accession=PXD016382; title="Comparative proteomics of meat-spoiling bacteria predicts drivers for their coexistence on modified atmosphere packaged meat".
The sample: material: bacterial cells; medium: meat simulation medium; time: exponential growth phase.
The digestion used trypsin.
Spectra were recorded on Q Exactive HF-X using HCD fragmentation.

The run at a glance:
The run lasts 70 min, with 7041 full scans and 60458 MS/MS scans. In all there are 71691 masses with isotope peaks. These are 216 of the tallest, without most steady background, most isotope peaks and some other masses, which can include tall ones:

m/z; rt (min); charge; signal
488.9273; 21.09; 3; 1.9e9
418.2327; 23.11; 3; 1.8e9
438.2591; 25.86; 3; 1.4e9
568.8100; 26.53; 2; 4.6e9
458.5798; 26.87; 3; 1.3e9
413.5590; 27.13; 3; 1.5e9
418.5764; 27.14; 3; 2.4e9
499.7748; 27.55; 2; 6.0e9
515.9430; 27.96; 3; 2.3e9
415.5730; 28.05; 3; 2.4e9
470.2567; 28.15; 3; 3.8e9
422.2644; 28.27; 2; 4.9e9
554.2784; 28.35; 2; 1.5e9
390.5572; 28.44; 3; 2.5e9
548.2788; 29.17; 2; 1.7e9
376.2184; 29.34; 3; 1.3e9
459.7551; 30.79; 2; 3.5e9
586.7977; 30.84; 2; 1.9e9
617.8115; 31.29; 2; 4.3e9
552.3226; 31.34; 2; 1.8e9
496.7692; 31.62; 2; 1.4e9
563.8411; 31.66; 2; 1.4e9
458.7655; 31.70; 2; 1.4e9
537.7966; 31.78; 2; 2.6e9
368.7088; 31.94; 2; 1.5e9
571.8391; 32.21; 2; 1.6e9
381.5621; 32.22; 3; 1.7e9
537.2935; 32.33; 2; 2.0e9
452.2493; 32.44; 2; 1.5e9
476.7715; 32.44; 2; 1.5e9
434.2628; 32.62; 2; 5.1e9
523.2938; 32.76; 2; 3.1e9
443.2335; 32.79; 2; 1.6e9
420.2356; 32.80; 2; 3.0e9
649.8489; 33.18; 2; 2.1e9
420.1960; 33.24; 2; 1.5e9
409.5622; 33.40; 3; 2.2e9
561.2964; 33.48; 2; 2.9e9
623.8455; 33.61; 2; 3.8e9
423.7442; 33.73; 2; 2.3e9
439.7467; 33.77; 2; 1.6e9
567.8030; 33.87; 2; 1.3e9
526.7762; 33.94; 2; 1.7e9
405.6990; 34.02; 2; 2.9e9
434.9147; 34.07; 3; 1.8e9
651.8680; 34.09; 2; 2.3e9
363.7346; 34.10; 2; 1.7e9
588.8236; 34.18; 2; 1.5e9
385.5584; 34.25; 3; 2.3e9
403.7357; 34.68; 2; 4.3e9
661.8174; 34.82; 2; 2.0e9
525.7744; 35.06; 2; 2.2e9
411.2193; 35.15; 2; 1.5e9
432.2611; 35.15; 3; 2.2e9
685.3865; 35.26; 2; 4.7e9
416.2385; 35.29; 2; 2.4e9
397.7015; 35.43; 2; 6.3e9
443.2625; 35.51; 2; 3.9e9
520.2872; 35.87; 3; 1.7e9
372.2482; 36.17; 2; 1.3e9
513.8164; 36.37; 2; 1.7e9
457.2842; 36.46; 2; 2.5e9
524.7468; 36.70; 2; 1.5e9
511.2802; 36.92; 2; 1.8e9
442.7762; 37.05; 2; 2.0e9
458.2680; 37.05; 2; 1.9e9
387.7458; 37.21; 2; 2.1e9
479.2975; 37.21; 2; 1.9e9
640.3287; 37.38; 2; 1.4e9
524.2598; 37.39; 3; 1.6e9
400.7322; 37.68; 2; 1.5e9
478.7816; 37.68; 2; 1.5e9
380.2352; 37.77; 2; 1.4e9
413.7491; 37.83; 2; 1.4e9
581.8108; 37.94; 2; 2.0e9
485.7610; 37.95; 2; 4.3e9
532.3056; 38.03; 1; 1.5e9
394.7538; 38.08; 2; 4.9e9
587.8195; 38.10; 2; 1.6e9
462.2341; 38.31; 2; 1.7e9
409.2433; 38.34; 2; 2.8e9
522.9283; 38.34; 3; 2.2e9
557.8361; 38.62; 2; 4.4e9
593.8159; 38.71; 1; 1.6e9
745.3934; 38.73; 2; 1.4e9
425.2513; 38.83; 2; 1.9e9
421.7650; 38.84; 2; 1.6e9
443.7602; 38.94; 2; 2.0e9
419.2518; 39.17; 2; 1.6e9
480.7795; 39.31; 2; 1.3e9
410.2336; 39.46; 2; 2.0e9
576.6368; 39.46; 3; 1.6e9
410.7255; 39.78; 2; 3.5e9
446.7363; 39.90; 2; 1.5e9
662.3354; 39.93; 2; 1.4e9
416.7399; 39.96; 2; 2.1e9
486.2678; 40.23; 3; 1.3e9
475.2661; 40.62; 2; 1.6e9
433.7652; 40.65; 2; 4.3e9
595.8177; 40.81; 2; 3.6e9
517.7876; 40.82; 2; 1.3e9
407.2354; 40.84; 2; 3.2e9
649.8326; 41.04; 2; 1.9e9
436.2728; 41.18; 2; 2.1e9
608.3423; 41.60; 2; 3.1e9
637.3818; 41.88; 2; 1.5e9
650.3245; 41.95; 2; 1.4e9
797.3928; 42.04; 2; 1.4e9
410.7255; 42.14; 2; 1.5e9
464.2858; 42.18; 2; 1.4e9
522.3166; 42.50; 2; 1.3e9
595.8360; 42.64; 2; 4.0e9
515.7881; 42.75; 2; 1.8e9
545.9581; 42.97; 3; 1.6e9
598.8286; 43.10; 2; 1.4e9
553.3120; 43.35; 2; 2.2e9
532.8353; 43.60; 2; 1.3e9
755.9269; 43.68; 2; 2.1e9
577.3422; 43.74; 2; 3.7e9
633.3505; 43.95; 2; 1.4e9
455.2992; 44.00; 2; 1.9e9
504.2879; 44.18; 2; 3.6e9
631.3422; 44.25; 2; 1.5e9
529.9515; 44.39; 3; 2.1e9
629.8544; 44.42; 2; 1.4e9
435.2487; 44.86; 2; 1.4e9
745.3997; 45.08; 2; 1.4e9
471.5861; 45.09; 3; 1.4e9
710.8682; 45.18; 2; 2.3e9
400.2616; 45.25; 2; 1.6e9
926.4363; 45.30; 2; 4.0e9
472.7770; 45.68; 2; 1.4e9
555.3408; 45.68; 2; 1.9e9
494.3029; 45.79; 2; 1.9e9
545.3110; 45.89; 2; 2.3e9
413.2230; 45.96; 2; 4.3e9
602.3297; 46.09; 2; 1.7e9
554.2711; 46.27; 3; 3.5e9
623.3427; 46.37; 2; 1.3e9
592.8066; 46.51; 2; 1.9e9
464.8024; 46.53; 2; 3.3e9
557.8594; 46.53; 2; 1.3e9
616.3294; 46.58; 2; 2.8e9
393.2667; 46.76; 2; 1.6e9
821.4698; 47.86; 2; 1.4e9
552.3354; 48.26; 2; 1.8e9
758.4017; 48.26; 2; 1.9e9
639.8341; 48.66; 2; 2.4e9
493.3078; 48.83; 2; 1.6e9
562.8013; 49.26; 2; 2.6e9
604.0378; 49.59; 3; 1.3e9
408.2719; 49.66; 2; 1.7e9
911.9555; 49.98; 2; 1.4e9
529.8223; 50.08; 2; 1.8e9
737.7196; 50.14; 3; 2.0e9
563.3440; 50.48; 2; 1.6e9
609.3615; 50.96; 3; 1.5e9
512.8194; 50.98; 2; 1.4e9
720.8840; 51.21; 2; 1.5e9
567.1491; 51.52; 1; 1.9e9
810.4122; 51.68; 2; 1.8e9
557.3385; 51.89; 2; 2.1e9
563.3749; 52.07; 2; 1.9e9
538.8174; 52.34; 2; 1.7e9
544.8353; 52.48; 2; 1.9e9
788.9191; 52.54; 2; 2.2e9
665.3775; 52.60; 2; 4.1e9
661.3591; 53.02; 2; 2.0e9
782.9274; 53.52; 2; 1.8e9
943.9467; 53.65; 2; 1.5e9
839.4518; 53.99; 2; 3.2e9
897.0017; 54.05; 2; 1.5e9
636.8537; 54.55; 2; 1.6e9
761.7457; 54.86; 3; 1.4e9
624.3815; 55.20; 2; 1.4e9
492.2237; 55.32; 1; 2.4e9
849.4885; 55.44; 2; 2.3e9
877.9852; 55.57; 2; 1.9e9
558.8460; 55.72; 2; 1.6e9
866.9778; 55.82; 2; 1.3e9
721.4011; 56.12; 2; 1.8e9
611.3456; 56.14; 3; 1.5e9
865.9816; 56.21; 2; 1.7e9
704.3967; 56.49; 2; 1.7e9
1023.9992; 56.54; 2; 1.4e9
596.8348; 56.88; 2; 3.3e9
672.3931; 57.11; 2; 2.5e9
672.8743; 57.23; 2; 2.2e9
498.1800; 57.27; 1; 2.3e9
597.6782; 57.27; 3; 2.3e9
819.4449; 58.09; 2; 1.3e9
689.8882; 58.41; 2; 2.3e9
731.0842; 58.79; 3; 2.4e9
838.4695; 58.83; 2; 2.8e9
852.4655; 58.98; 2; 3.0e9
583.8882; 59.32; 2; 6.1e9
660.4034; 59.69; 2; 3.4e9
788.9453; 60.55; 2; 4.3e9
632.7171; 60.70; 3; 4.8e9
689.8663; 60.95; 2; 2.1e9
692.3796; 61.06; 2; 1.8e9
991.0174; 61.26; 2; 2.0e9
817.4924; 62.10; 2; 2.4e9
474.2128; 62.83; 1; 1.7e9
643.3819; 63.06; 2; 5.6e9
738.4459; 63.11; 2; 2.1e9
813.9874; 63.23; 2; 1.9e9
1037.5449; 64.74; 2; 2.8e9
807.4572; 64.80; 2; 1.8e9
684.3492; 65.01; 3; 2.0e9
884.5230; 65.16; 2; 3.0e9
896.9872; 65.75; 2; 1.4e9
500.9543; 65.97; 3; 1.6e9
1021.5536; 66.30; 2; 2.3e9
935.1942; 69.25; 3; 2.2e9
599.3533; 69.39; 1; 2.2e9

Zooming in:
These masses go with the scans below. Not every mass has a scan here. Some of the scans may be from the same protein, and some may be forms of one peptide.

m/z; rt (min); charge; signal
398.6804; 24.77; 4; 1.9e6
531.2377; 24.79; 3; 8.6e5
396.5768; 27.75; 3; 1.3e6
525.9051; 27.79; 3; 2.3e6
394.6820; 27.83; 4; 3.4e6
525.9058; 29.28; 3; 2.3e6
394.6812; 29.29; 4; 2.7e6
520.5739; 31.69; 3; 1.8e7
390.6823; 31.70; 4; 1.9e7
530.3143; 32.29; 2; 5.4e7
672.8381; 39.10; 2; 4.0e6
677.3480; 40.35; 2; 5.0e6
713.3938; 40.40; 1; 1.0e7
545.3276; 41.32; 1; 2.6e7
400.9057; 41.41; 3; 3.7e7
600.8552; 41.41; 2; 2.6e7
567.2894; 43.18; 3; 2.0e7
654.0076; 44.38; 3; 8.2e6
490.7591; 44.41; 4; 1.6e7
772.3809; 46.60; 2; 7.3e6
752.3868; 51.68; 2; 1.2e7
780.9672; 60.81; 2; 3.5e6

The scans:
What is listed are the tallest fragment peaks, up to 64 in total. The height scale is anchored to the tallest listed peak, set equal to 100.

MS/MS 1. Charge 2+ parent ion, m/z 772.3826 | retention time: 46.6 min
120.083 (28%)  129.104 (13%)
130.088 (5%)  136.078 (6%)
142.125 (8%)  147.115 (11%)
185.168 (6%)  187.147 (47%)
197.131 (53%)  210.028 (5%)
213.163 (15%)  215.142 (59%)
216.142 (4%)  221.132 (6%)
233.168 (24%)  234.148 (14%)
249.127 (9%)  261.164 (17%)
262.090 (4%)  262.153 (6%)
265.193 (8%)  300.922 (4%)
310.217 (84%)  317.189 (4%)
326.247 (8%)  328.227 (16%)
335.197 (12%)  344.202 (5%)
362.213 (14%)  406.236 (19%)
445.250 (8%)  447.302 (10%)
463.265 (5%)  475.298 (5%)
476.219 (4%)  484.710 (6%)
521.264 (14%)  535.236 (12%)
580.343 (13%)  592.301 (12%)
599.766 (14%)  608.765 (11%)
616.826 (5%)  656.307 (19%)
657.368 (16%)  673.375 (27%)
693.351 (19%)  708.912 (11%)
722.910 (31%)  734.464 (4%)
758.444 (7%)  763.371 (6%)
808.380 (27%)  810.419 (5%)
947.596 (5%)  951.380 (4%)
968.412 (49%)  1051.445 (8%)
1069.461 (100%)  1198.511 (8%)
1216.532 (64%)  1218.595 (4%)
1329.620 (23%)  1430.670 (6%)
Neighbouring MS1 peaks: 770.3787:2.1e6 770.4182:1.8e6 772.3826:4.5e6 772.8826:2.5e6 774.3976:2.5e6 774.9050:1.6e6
Possible sequences:
1. ITLFTC[+57.0215]DTADATSK, 99%
Peak annotations: 120.08: imm(F) | 129.10: y1-H2O | 130.09: y1-NH3 | 147.12: y1 | 187.15: a2 | 197.13: b2-H2O | 215.14: b2 | 221.13: internal FT-CO | 233.17: internal LF-CO | 234.15: y2 | 249.13: internal FT | 261.16: internal LF | 262.09: internal TC[+57.0215] | 310.22: b3-H2O | 317.19: y3-H2O | 328.23: b3 | 335.20: y3 | 344.20: internal TLF-H2O | 362.21: internal TLF | 406.24: y4 | 447.30: a4 | 463.27: internal TLFT | 475.30: b4 | 484.71: y9^2 | 521.26: y5 | 535.24: y10^2 | 592.30: y6 | 599.77: y11-H2O^2 | 608.77: y11^2 | 656.31: y12-H2O^2 | 693.35: y7 | 763.37: parent-H2O^2 | 808.38: y8 | 951.38: y9-NH3 | 968.41: y9 | 1051.45: y10-H2O | 1069.46: y10 | 1198.51: y11-H2O | 1216.53: y11 | 1329.62: y12 | 1430.67: y13

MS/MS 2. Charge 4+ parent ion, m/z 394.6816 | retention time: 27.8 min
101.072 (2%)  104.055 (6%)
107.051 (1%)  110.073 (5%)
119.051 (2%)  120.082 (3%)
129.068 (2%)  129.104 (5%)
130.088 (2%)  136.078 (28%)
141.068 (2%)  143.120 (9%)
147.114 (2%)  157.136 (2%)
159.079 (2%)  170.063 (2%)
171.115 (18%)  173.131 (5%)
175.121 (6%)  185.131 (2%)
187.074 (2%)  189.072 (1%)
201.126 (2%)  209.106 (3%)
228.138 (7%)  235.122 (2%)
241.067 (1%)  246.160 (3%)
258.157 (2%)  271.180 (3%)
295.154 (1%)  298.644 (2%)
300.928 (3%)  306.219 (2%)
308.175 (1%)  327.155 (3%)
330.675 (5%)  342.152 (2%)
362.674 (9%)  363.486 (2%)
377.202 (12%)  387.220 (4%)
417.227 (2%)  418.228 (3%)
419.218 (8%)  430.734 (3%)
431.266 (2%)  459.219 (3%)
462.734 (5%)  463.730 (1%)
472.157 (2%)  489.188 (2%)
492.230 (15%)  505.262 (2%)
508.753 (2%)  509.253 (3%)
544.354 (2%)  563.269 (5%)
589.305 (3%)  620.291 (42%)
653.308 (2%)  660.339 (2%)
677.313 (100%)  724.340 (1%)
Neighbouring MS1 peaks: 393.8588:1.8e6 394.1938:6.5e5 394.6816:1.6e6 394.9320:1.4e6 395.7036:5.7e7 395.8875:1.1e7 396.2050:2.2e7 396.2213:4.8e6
Possible sequences:
1. MGEGNYSLAGHHM[+15.9949]R, 99%
Peak annotations: 104.06: imm(M) | 110.07: imm(H) | 136.08: imm(Y) | 175.12: y1 | 189.07: b2 | 295.15: y5-CH4SO^2 | 298.64: y4^2 | 327.16: y5^2 | 330.68: y6-CH4SO^2 | 362.67: y6^2 | 387.22: y7-CH4SO^2 | 419.22: y7^2 | 430.73: y8-CH4SO^2 | 459.22: y3 | 462.73: y8^2 | 472.16: b5-NH3 | 489.19: b5 | 589.31: y5-CH4SO | 653.31: y5 | 660.34: y6-CH4SO | 724.34: y6

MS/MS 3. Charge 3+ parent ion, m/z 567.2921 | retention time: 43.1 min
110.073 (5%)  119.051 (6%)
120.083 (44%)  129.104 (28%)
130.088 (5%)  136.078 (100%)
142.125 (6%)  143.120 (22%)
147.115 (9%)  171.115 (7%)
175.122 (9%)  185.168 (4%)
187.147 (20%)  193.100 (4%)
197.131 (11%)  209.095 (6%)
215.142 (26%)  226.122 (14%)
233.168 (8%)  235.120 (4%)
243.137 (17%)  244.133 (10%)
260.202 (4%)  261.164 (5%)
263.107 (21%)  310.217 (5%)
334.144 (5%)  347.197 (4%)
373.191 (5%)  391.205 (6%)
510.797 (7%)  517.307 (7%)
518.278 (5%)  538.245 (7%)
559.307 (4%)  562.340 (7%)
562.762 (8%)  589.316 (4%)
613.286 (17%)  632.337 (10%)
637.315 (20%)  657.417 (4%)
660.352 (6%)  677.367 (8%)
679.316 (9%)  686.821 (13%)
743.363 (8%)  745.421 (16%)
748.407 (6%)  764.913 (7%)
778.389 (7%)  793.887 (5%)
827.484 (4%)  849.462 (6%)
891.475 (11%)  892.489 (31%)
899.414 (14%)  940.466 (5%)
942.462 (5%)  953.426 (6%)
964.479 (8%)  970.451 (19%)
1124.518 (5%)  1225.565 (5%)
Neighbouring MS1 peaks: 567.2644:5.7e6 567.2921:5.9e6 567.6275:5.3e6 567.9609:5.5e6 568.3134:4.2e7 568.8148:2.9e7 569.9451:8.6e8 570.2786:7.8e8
Relative to scan 1, this peptide measures about 156.10 Da heavier. Recurring here: that scan's b2. Moved by the same mass: that scan's y4 to 562.34 (y5 here), y5 to 677.37 (y6 here), y6 to 748.41 (y7 here), y7 to 849.46 (y8 here), y8 to 964.48 (y9 here).
Possible sequences:
1. ITLFTC[+57.0215]DTADATSKR, 99%
Peak annotations: 120.08: imm(F) | 175.12: y1 | 187.15: a2 | 197.13: b2-H2O | 215.14: b2 | 310.22: b3-H2O | 562.34: y5 | 562.76: y10^2 | 613.29: y11^2 | 677.37: y6 | 686.82: y12^2 | 743.36: y13^2 | 748.41: y7 | 793.89: y14^2 | 849.46: y8 | 964.48: y9 | 1124.52: y10 | 1225.57: y11

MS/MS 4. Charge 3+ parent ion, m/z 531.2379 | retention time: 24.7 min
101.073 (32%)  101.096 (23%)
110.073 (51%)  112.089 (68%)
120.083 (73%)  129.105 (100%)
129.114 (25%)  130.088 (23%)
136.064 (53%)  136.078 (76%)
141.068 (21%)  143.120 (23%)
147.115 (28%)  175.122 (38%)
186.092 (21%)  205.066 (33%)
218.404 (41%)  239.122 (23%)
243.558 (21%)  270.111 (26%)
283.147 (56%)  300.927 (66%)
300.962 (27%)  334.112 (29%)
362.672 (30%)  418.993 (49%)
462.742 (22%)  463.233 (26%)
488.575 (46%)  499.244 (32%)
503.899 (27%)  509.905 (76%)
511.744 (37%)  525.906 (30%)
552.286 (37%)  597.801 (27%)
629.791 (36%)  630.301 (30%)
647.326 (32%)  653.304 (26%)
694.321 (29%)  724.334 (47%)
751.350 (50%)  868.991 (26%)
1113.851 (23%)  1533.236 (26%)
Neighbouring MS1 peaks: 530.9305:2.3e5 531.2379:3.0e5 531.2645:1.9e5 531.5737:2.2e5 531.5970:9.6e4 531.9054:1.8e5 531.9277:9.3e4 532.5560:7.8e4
Relative to scan 2, this peptide measures about 15.99 Da heavier. The peaks in common include scan 2's y1, y5, y6 and y6^2. Moved by the same mass: scan 2's b2 to 205.07.
Possible sequences:
1. M[+15.9949]GEGNYSLAGHHM[+15.9949]R, 90%
Peak annotations: 110.07: imm(H) | 112.09: imm(R-NH3) | 129.11: imm(R) | 136.08: imm(Y) | 141.07: b2-CH4SO | 175.12: y1 | 205.07: b2 | 270.11: b3-CH4SO | 334.11: b3 | 362.67: y6^2 | 509.91: parent-CH4SO^3 | 597.80: y11-CH4SO^2 | 629.79: y11^2 | 653.30: y5 | 694.32: y12^2 | 724.33: y6

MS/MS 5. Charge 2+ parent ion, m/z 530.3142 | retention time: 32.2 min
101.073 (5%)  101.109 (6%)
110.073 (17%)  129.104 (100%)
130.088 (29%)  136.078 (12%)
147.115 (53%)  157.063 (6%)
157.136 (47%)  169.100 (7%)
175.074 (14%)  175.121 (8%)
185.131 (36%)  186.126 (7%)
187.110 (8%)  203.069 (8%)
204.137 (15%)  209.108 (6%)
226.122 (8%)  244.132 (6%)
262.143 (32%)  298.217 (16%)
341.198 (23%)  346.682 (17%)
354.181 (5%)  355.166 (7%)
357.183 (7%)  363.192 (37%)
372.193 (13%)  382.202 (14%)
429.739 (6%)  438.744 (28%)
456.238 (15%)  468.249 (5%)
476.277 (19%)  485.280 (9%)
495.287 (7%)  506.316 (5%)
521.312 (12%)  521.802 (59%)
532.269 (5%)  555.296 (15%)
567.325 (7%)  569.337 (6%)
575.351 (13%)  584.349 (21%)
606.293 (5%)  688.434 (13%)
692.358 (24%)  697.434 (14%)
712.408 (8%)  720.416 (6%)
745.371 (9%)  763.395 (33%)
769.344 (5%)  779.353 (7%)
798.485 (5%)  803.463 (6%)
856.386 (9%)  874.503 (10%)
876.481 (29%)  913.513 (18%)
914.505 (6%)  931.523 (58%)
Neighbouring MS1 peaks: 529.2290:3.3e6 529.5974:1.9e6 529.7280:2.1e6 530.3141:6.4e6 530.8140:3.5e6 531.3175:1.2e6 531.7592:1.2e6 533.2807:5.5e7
Possible sequences:
1. KGADIVITDK, 99%
Peak annotations: 101.11: a1 | 129.10: y1-H2O | 130.09: y1-NH3 | 147.12: y1 | 169.10: b2-NH3 | 186.13: b2 | 244.13: y2-H2O | 262.14: y2 | 354.18: b4-H2O | 355.17: b4-NH3 | 357.18: internal GADI | 363.19: y3 | 372.19: b4 | 468.25: b5-NH3 | 476.28: y4 | 485.28: b5 | 521.31: parent-H2O^2 | 521.80: parent-NH3^2 | 567.33: b6-NH3 | 575.35: y5 | 584.35: b6 | 688.43: y6 | 697.43: b7 | 798.49: b8 | 803.46: y7 | 874.50: y8 | 913.51: b9 | 914.51: y9-NH3 | 931.52: y9

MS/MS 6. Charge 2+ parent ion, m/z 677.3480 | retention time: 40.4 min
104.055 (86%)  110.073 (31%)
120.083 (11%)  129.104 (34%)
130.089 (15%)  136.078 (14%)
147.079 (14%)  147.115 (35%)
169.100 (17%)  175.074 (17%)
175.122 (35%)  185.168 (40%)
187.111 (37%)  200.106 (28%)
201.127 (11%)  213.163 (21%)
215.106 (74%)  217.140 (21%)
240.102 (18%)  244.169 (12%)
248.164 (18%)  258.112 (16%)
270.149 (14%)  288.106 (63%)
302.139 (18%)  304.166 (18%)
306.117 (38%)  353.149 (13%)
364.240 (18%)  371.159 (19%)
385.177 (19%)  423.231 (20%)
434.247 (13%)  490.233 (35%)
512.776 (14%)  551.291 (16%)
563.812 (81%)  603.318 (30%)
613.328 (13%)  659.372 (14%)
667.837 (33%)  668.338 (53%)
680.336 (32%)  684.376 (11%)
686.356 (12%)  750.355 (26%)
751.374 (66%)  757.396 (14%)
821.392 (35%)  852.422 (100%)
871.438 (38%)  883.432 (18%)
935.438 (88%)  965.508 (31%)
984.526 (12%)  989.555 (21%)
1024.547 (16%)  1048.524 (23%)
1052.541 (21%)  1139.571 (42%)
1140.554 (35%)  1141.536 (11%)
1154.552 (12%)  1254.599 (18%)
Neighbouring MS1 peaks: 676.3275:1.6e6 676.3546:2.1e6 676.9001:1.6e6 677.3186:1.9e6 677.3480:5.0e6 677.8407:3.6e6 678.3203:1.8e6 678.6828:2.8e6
Possible sequences:
1. VDSSLTAEQFEK, 90%
Peak annotations: 120.08: imm(F) | 129.10: y1-H2O | 130.09: y1-NH3 | 147.12: y1 | 187.11: a2 | 215.11: b2 | 302.14: b3 | 371.16: b4-H2O | 423.23: y3 | 551.29: y4 | 668.34: parent-H2O^2 | 680.34: y5 | 751.37: y6 | 852.42: y7 | 965.51: y8 | 1052.54: y9 | 1139.57: y10 | 1254.60: y11

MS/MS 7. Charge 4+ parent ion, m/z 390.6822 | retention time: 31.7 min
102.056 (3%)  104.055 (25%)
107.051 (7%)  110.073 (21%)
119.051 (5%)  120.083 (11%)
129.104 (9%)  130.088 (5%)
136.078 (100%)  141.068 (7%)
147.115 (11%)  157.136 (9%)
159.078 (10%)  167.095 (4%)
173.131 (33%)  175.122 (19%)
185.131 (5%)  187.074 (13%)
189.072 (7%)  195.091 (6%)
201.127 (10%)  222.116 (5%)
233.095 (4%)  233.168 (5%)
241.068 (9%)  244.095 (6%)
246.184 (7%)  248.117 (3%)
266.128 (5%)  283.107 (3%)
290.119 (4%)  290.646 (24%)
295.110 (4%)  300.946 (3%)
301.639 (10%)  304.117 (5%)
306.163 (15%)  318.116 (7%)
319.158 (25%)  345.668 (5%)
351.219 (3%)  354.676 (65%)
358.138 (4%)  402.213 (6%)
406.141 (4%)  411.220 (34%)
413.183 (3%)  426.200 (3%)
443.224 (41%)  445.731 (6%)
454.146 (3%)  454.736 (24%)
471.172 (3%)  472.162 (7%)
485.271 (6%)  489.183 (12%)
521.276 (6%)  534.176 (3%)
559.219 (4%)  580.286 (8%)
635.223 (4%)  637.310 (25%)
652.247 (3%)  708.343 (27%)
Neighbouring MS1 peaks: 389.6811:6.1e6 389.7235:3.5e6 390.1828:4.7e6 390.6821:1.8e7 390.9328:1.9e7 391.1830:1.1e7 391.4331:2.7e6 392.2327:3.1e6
Relative to scan 2, the neutral mass is about 16.00 Da lighter. Recurring here: that scan's b2, b5 and y1. Moved by the same mass, divided by the ion's charge: that scan's y3 to 443.22, y4^2 to 290.65, y5 to 637.31, y5^2 to 319.16, y6 to 708.34.
Possible sequences:
1. MGEGNYSLAGHHMR, 99%
Peak annotations: 102.06: imm(E) | 104.06: imm(M) | 110.07: imm(H) | 136.08: imm(Y) | 157.14: internal LA-CO | 159.08: internal GE-CO | 167.10: internal GH-CO | 173.13: internal SL-CO | 175.12: y1 | 185.13: internal LA | 187.07: internal GE | 189.07: b2 | 195.09: internal GH | 201.13: internal SL | 222.12: y3^2 | 244.10: internal GEG | 266.13: internal AGH | 290.12: a3 | 290.65: y4^2 | 306.16: y2 | 318.12: b3 | 319.16: y5^2 | 354.68: y6^2 | 358.14: internal GEGN | 411.22: y7^2 | 426.20: y3-NH3 | 443.22: y3 | 445.73: y8-H2O^2 | 454.74: y8^2 | 471.17: b5-H2O | 489.18: b5 | 580.29: y4 | 635.22: b6-NH3 | 637.31: y5 | 652.25: b6 | 708.34: y6

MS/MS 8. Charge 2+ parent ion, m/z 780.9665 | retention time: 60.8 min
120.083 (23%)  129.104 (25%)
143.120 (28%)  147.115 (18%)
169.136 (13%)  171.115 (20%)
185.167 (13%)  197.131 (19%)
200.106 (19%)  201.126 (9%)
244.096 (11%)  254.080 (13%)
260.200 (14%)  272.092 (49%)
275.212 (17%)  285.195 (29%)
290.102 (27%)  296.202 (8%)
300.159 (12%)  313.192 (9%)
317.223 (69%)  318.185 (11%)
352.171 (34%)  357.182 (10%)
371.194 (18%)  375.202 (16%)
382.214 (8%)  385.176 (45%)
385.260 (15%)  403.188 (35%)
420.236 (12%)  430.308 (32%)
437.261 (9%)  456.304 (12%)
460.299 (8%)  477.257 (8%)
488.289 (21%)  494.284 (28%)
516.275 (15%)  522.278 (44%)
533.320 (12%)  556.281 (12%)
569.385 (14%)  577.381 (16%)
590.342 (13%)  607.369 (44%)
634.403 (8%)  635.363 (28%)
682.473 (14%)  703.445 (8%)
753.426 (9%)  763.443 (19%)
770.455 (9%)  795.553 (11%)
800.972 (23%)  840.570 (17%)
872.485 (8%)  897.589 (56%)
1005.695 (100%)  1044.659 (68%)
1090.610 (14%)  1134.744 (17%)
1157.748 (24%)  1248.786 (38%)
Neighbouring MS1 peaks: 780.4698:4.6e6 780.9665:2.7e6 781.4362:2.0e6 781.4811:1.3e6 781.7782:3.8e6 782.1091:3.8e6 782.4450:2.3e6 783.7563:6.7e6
Possible sequences:
1. DSSLLFGPLLEIKK via the M+1 peak, 99%
Peak annotations: 120.08: imm(F) | 129.10: y1-H2O | 147.12: y1 | 272.09: b3-H2O | 275.21: y2 | 290.10: b3 | 318.19: internal LFG | 385.18: b4-H2O | 403.19: b4 | 516.28: b5 | 840.57: y7 | 897.59: y8 | 1044.66: y9 | 1157.75: y10

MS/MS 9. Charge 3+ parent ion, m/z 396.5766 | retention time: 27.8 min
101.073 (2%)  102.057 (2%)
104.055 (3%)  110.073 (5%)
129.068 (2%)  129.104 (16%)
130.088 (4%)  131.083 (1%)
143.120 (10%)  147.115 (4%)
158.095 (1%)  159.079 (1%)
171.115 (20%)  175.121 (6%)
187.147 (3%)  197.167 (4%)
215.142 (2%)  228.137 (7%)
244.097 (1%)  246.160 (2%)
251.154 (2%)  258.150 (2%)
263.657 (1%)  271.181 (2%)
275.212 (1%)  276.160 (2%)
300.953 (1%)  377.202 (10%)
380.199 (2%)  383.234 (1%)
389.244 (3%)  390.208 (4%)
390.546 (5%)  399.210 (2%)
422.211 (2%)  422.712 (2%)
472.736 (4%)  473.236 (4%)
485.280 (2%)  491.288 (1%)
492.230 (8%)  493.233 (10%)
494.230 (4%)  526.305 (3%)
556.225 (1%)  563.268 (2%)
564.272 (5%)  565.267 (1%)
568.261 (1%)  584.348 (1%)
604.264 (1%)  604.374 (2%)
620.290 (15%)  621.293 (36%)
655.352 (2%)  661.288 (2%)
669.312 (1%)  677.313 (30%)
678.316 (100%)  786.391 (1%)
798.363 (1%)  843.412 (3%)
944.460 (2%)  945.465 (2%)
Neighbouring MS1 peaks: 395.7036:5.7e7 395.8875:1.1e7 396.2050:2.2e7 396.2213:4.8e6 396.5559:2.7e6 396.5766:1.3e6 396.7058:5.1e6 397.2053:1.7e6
Compared with scan 5, the neutral mass is about 128.09 Da heavier. Shared peaks include that scan's b5, b6 and y1. Shifted by that mass: that scan's y3 to 491.29 (y4 here), y4 to 604.37 (y5 here).
Possible sequences:
1. KGADIVITDKK, 90%
Peak annotations: 129.10: y1-H2O | 130.09: y1-NH3 | 147.12: y1 | 275.21: y2 | 485.28: b5 | 491.29: y4 | 584.35: b6 | 604.37: y5
Another precursor seems to contribute: LGGADMAR/2 at m/z 395.70, with 171.12: b2 | 175.12: y1 | 228.14: b3 | 246.16: y2 | 377.20: y3 | 492.23: y4 | 563.27: y5 | 620.29: y6 | 677.31: y7

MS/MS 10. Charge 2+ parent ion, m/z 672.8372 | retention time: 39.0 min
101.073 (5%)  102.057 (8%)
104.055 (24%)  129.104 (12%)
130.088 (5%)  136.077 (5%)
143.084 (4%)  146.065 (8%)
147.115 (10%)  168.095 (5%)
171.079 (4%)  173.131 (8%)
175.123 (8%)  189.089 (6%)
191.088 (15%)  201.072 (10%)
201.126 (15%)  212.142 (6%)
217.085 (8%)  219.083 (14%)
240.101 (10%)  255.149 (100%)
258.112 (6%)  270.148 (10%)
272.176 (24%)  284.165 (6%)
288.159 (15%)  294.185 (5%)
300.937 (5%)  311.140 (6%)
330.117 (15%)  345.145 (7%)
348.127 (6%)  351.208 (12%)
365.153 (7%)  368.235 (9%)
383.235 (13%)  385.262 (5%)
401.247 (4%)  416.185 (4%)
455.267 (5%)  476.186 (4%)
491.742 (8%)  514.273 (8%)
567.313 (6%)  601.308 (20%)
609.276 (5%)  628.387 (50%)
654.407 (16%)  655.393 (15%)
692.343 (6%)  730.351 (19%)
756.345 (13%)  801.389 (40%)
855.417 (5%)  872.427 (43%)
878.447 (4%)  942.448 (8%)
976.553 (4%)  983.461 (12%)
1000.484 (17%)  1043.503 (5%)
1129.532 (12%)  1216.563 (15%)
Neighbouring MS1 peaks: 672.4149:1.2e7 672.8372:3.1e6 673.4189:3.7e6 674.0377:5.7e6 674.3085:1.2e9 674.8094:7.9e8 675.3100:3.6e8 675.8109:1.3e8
Possible sequences:
1. LSTTSVFNNSM[+15.9949]K, 90%
Peak annotations: 104.06: imm(M) | 129.10: y1-H2O | 130.09: y1-NH3 | 147.12: y1 | 173.13: a2 | 201.13: b2 | 284.17: b3-H2O | 609.28: y5 | 692.34: y6-CH4SO | 756.35: y6 | 855.42: y7 | 878.45: y8-CH4SO | 942.45: y8 | 1043.50: y9

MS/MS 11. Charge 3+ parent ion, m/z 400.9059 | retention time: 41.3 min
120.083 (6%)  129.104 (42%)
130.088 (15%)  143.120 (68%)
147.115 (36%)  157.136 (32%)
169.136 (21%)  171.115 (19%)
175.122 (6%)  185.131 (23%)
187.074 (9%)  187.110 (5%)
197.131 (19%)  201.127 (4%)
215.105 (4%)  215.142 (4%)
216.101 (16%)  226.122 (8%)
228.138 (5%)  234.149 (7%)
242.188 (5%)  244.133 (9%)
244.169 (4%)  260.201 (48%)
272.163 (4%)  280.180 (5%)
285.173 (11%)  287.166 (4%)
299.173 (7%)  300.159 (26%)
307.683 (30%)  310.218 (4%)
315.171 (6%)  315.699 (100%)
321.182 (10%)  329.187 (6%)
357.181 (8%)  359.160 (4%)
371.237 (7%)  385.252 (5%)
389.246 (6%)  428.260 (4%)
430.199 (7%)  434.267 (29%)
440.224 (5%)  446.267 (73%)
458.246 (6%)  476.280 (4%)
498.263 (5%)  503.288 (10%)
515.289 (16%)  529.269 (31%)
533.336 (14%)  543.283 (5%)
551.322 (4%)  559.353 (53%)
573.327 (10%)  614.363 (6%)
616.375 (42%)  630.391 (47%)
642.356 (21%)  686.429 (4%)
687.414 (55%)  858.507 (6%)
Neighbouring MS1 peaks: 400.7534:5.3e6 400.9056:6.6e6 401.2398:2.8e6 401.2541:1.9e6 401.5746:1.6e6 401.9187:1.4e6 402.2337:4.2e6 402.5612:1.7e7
Possible sequences:
1. VDKDAIIGEIK, 99%
Peak annotations: 129.10: y1-H2O | 130.09: y1-NH3 | 147.12: y1 | 187.11: a2 | 215.11: b2 | 242.19: y2-H2O | 260.20: y2 | 280.18: y5^2 | 300.16: internal DAI | 315.17: internal KDA | 359.16: internal DKD | 371.24: y3-H2O | 389.25: y3 | 428.26: y4-H2O | 430.20: internal DKDA | 440.22: b4-H2O | 446.27: y4 | 529.27: b5 | 551.32: y10^2 | 559.35: y5 | 614.36: a6 | 642.36: b6 | 858.51: y8

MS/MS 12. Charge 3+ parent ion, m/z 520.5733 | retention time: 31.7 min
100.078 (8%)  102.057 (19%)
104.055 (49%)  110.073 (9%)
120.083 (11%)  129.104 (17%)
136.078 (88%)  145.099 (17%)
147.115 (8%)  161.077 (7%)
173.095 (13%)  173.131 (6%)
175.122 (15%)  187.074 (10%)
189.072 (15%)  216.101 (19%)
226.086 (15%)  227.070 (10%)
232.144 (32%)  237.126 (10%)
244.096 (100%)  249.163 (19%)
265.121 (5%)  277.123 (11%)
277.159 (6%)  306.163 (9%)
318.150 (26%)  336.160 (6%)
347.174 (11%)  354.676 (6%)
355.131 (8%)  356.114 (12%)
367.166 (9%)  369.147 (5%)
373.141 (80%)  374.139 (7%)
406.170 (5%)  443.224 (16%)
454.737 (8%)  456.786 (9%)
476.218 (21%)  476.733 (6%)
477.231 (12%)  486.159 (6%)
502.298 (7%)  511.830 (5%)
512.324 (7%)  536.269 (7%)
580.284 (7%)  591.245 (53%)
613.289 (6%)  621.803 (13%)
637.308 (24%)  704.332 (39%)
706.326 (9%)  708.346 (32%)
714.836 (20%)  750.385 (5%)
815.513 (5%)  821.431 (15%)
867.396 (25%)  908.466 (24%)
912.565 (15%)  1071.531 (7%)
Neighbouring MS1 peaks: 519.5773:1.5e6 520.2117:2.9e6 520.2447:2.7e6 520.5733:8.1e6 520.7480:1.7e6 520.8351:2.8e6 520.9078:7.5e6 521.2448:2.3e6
Same neutral mass as scan 7, in a different charge state and at about the same time. The peaks in common include scan 7's y1, y2, y3, y4, y5, y6, y6^2 and y8^2.
Possible sequences:
1. MGEGNYSLAGHHMR, 99%
Peak annotations: 102.06: imm(E) | 104.06: imm(M) | 110.07: imm(H) | 136.08: imm(Y) | 161.08: a2 | 175.12: y1 | 189.07: b2 | 226.09: internal GEG-H2O | 244.10: internal GEG | 306.16: y2 | 354.68: y6^2 | 406.17: internal HHM | 443.22: y3 | 454.74: y8^2 | 536.27: y9^2 | 580.28: y4 | 613.29: y11-NH3^2 | 621.80: y11^2 | 637.31: y5 | 706.33: y13-NH3^2 | 708.35: y6 | 714.84: y13^2 | 821.43: y7 | 908.47: y8 | 1071.53: y9

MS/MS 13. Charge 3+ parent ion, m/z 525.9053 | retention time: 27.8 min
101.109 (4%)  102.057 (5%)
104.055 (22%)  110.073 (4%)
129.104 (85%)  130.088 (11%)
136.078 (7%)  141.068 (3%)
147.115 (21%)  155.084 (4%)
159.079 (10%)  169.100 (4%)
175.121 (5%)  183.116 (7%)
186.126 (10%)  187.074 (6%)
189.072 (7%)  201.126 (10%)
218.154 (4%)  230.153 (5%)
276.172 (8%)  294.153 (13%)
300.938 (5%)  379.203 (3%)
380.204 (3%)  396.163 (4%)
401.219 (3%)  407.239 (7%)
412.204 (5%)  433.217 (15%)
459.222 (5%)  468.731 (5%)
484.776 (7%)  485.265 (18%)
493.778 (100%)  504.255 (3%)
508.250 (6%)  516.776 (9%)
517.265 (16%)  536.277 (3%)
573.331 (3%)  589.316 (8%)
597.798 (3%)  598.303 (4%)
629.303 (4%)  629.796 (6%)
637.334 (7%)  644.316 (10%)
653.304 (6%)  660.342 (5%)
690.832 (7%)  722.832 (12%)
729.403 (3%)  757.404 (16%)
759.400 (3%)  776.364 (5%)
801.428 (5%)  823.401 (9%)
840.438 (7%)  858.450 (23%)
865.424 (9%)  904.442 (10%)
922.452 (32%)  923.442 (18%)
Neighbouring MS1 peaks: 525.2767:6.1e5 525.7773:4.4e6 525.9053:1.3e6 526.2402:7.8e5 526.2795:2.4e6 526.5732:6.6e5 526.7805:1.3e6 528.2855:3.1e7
Same neutral mass as scan 2, at another charge and at about the same time. Shared peaks include scan 2's b2, y1, y3 and y5.
Possible sequences:
1. MGEGNYSLAGHHM[+15.9949]R, 90%
Peak annotations: 102.06: imm(E) | 104.06: imm(M) | 110.07: imm(H) | 136.08: imm(Y) | 175.12: y1 | 189.07: b2 | 459.22: y3 | 597.80: y11-CH4SO^2 | 598.30: y11-CH4SO^2 isotope | 629.80: y11^2 | 653.30: y5 | 660.34: y6-CH4SO | 690.83: y13-CH4SO^2 | 722.83: y13^2
Another precursor seems to contribute: KGPMTEIM[+15.9949]K/2 at m/z 525.78, with 147.12: y1 | 186.13: b2 | 294.15: y2 | 407.24: y3 | 637.33: y5 | 644.32: b6 | 757.40: b7 | 865.42: y7 | 904.44: b8 | 922.45: y8

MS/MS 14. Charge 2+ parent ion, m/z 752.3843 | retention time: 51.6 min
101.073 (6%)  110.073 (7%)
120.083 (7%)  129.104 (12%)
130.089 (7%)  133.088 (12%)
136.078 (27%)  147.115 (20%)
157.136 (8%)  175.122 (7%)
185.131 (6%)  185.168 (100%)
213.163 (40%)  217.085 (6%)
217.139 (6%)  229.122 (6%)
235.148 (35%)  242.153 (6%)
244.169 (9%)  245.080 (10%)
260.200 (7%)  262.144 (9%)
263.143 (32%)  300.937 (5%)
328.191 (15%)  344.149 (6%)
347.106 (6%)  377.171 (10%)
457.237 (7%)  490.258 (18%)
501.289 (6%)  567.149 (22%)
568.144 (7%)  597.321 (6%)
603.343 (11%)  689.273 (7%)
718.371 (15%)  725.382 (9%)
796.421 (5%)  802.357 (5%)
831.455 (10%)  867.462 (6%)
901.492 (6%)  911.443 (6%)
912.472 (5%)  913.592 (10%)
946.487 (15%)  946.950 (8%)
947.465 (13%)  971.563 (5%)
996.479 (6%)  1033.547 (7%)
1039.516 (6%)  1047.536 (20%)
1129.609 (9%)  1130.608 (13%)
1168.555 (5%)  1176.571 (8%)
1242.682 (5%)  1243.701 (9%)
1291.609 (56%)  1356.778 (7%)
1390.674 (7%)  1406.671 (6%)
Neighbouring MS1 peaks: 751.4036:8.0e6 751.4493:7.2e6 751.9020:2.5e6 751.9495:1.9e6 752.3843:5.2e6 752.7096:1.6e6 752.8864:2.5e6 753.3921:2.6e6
Possible sequences:
1. IVDETDIDILDDK, 99%
Peak annotations: 129.10: y1-H2O | 130.09: y1-NH3 | 147.12: y1 | 185.17: a2 | 213.16: b2 | 217.09: internal TD | 229.12: internal DI | 245.08: internal DE | 262.14: y2 | 328.19: b3 | 344.15: internal VDE | 377.17: y3 | 457.24: b4 | 490.26: y4 | 603.34: y5 | 718.37: y6 | 831.46: y7 | 946.49: y8 | 1047.54: y9 | 1176.57: y10 | 1291.61: y11 | 1390.67: y12
Another precursor seems to contribute: VYVAANMVTHEGDAAGAGAFFR/3 at m/z 752.04, with 175.12: y1 | 263.14: b2 | 597.32: y5 | 725.38: y7 | 796.42: y8 | 867.46: y9 | 1039.52: y11 | 1168.56: y12 | 1406.67: y14

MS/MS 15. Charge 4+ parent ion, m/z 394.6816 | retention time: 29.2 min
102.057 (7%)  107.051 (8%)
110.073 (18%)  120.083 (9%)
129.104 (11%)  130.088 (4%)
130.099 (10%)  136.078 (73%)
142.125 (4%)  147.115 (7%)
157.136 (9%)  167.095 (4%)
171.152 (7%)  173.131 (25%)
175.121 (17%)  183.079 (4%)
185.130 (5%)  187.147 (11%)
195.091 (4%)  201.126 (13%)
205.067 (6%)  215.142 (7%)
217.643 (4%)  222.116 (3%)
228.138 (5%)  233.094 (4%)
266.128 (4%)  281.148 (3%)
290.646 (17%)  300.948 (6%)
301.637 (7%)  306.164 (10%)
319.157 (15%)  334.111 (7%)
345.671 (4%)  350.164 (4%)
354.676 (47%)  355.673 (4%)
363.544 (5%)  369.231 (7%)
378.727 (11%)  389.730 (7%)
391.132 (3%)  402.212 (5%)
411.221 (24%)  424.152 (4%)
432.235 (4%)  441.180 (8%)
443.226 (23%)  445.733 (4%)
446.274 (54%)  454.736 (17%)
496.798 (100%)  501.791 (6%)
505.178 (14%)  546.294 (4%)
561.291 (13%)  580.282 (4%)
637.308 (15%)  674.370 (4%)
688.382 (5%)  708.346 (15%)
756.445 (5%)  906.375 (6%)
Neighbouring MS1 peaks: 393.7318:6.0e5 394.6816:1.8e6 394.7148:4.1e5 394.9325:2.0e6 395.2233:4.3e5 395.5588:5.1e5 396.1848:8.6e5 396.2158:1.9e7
Against scan 4, the neutral mass is about 15.99 Da lighter. Shared peaks include scan 4's b2, b3 and y1. Moved by the same mass, divided by the ion's charge: that scan's y5 to 637.31, y6 to 708.35, y6^2 to 354.68.
Possible sequences:
1. M[+15.9949]GEGNYSLAGHHMR, 99%
Peak annotations: 102.06: imm(E) | 110.07: imm(H) | 136.08: imm(Y) | 157.14: internal LA-CO | 167.10: internal GH-CO | 173.13: internal SL-CO | 175.12: y1 | 185.13: internal LA | 195.09: internal GH | 201.13: internal SL | 205.07: b2 | 222.12: y3^2 | 266.13: internal AGH | 290.65: y4^2 | 306.16: y2 | 319.16: y5^2 | 334.11: b3 | 354.68: y6^2 | 391.13: b4 | 411.22: y7^2 | 441.18: b5-CH4SO | 443.23: y3 | 445.73: y8-H2O^2 | 454.74: y8^2 | 505.18: b5 | 580.28: y4 | 637.31: y5 | 708.35: y6

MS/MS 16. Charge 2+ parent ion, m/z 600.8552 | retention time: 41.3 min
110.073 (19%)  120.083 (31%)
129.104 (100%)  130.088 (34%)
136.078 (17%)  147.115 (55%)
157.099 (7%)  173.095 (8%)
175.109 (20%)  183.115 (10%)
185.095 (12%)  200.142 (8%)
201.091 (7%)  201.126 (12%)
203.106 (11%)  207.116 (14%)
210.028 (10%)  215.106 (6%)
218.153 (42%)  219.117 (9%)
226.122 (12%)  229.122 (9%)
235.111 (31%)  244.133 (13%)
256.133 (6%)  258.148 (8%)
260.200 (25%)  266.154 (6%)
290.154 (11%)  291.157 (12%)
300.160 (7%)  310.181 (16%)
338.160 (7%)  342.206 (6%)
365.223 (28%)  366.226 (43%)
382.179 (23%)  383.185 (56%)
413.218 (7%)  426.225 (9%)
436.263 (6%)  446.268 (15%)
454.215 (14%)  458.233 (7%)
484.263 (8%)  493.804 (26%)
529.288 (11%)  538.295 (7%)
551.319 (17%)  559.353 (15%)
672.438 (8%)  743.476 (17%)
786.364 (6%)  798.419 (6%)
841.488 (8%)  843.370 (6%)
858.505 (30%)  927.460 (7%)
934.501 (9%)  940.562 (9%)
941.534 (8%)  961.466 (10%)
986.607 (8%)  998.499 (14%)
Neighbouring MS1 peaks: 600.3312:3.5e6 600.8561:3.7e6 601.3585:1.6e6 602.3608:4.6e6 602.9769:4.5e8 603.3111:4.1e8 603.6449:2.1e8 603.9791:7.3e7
The same neutral mass as scan 11, in a different charge state and at about the same time. Shared peaks include that scan's b2, y1, y2, y4, y5, y8 and y10^2.
Possible sequences:
1. VDKDAIIGEIK, 99%
Peak annotations: 129.10: y1-H2O | 130.09: y1-NH3 | 147.12: y1 | 215.11: b2 | 256.13: b5-H2O^2 | 260.20: y2 | 300.16: internal DAI | 446.27: y4 | 458.23: b4 | 493.80: y9^2 | 551.32: y10^2 | 559.35: y5 | 672.44: y6 | 743.48: y7 | 858.51: y8 | 986.61: y9
Another precursor seems to contribute: TTAEM[+15.9949]IDLYK/2 at m/z 600.80, with 203.11: b2 | 310.18: y2 | 538.30: y4 | 798.42: y6 | 927.46: y7 | 998.50: y8

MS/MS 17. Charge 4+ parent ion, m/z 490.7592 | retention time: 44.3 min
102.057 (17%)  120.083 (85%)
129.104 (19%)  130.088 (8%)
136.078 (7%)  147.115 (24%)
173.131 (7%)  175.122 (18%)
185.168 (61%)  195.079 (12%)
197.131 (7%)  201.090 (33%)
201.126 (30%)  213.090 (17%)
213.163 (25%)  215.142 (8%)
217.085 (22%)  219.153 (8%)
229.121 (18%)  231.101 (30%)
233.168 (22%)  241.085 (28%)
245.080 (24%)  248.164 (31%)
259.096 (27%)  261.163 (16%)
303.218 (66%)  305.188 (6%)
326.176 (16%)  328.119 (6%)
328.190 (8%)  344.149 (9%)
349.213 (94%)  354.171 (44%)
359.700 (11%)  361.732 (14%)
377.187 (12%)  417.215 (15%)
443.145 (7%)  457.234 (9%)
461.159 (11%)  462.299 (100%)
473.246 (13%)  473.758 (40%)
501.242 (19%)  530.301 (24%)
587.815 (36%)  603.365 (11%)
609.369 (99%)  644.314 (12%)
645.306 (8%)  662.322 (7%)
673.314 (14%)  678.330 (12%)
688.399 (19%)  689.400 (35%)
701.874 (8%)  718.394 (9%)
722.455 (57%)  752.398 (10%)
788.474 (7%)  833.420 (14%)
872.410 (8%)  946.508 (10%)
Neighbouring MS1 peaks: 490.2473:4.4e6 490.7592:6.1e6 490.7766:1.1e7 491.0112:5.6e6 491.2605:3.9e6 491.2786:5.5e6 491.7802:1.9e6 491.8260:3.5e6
Compared with scan 14, the neutral mass is about 456.25 Da heavier. Recurring here: scan 14's b2, b3 and b4. Moved by the same mass: that scan's y1 to 603.37 (y5 here), y2 to 718.39 (y6 here), y3 to 833.42 (y7 here), y4 to 946.51 (y8 here).
Possible sequences:
1. IVDETDIDILDDKGDKR, 99%
Peak annotations: 102.06: imm(E) | 175.12: y1 | 185.17: a2 | 213.16: b2 | 303.22: y2 | 328.19: b3 | 344.15: internal VDE | 359.70: y6^2 | 417.22: y7^2 | 457.23: b4 | 461.16: internal DETD | 473.76: y8^2 | 530.30: y9^2 | 587.82: y10^2 | 603.37: y5 | 673.31: b6 | 701.87: y12^2 | 718.39: y6 | 752.40: y13^2 | 833.42: y7 | 946.51: y8

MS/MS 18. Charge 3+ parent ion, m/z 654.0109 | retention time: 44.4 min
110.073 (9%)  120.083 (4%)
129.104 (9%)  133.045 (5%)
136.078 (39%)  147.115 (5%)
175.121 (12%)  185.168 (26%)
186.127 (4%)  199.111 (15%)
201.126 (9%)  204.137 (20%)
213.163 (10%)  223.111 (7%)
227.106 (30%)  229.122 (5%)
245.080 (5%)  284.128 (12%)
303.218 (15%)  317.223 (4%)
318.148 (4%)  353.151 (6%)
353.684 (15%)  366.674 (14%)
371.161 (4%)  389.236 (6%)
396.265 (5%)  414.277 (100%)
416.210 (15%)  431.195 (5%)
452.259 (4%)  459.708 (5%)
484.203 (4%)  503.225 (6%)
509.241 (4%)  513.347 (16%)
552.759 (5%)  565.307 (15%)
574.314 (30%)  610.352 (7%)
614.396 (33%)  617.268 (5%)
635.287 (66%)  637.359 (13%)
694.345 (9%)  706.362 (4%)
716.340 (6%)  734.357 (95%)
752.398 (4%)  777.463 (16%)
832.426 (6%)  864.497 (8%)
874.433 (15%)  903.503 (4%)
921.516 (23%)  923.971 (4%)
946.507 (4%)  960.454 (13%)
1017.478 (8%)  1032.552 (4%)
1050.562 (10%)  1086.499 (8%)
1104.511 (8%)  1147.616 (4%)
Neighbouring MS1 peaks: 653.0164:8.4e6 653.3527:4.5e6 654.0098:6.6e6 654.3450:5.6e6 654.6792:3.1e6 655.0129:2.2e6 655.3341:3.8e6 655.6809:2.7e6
The same neutral mass as scan 17, at another charge and at about the same time. The peaks in common include scan 17's b2, y1, y2, y8 and y13^2.
Possible sequences:
1. IVDETDIDILDDKGDKR, 90%
Peak annotations: 175.12: y1 | 185.17: a2 | 213.16: b2 | 303.22: y2 | 752.40: y13^2 | 874.43: y15^2 | 923.97: y16^2 | 946.51: y8

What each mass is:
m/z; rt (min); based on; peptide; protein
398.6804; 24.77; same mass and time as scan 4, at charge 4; M[+15.9949]GEGNYSLAGHHM[+15.9949]R; Class A sortase (A0A1D2LW14)
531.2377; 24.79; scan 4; M[+15.9949]GEGNYSLAGHHM[+15.9949]R; Class A sortase (A0A1D2LW14)
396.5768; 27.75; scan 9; KGADIVITDKK; Class A sortase (A0A1D2LW14)
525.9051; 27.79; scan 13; MGEGNYSLAGHHM[+15.9949]R; Class A sortase (A0A1D2LW14)
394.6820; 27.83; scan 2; MGEGNYSLAGHHM[+15.9949]R; Class A sortase (A0A1D2LW14)
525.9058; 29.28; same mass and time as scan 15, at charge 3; M[+15.9949]GEGNYSLAGHHMR; Class A sortase (A0A1D2LW14)
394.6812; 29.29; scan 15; M[+15.9949]GEGNYSLAGHHMR; Class A sortase (A0A1D2LW14)
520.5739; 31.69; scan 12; MGEGNYSLAGHHMR; Class A sortase (A0A1D2LW14)
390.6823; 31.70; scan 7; MGEGNYSLAGHHMR; Class A sortase (A0A1D2LW14)
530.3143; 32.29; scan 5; KGADIVITDK; Class A sortase (A0A1D2LW14)
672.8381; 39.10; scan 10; LSTTSVFNNSM[+15.9949]K; Class A sortase (A0A1D2LW14)
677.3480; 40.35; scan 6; VDSSLTAEQFEK; Class A sortase (A0A1D2LW14)
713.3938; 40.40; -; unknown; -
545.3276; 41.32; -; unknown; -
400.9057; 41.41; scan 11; VDKDAIIGEIK; Class A sortase (A0A1D2LW14)
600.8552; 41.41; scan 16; VDKDAIIGEIK; Class A sortase (A0A1D2LW14)
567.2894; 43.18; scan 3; ITLFTC[+57.0215]DTADATSKR; Class A sortase (A0A1D2LW14)
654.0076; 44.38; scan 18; IVDETDIDILDDKGDKR; Class A sortase (A0A1D2LW14)
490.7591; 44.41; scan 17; IVDETDIDILDDKGDKR; Class A sortase (A0A1D2LW14)
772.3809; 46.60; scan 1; ITLFTC[+57.0215]DTADATSK; Class A sortase (A0A1D2LW14)
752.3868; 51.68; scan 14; IVDETDIDILDDK; Class A sortase (A0A1D2LW14)
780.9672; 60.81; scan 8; DSSLLFGPLLEIKK via the M+1 peak; Class A sortase (A0A1D2LW14)

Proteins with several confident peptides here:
- Scans 1, 2, 3, 4, 5, 6, 7, 8, 9, 10, 11, 12, 13, 14, 15, 16, 17 and 18: 11 peptides of Class A sortase (CNY62_08550, A0A1D2LW14). These scans cover residues 45-56, 72-94, 126-163 and 175-206 of its 220 residues.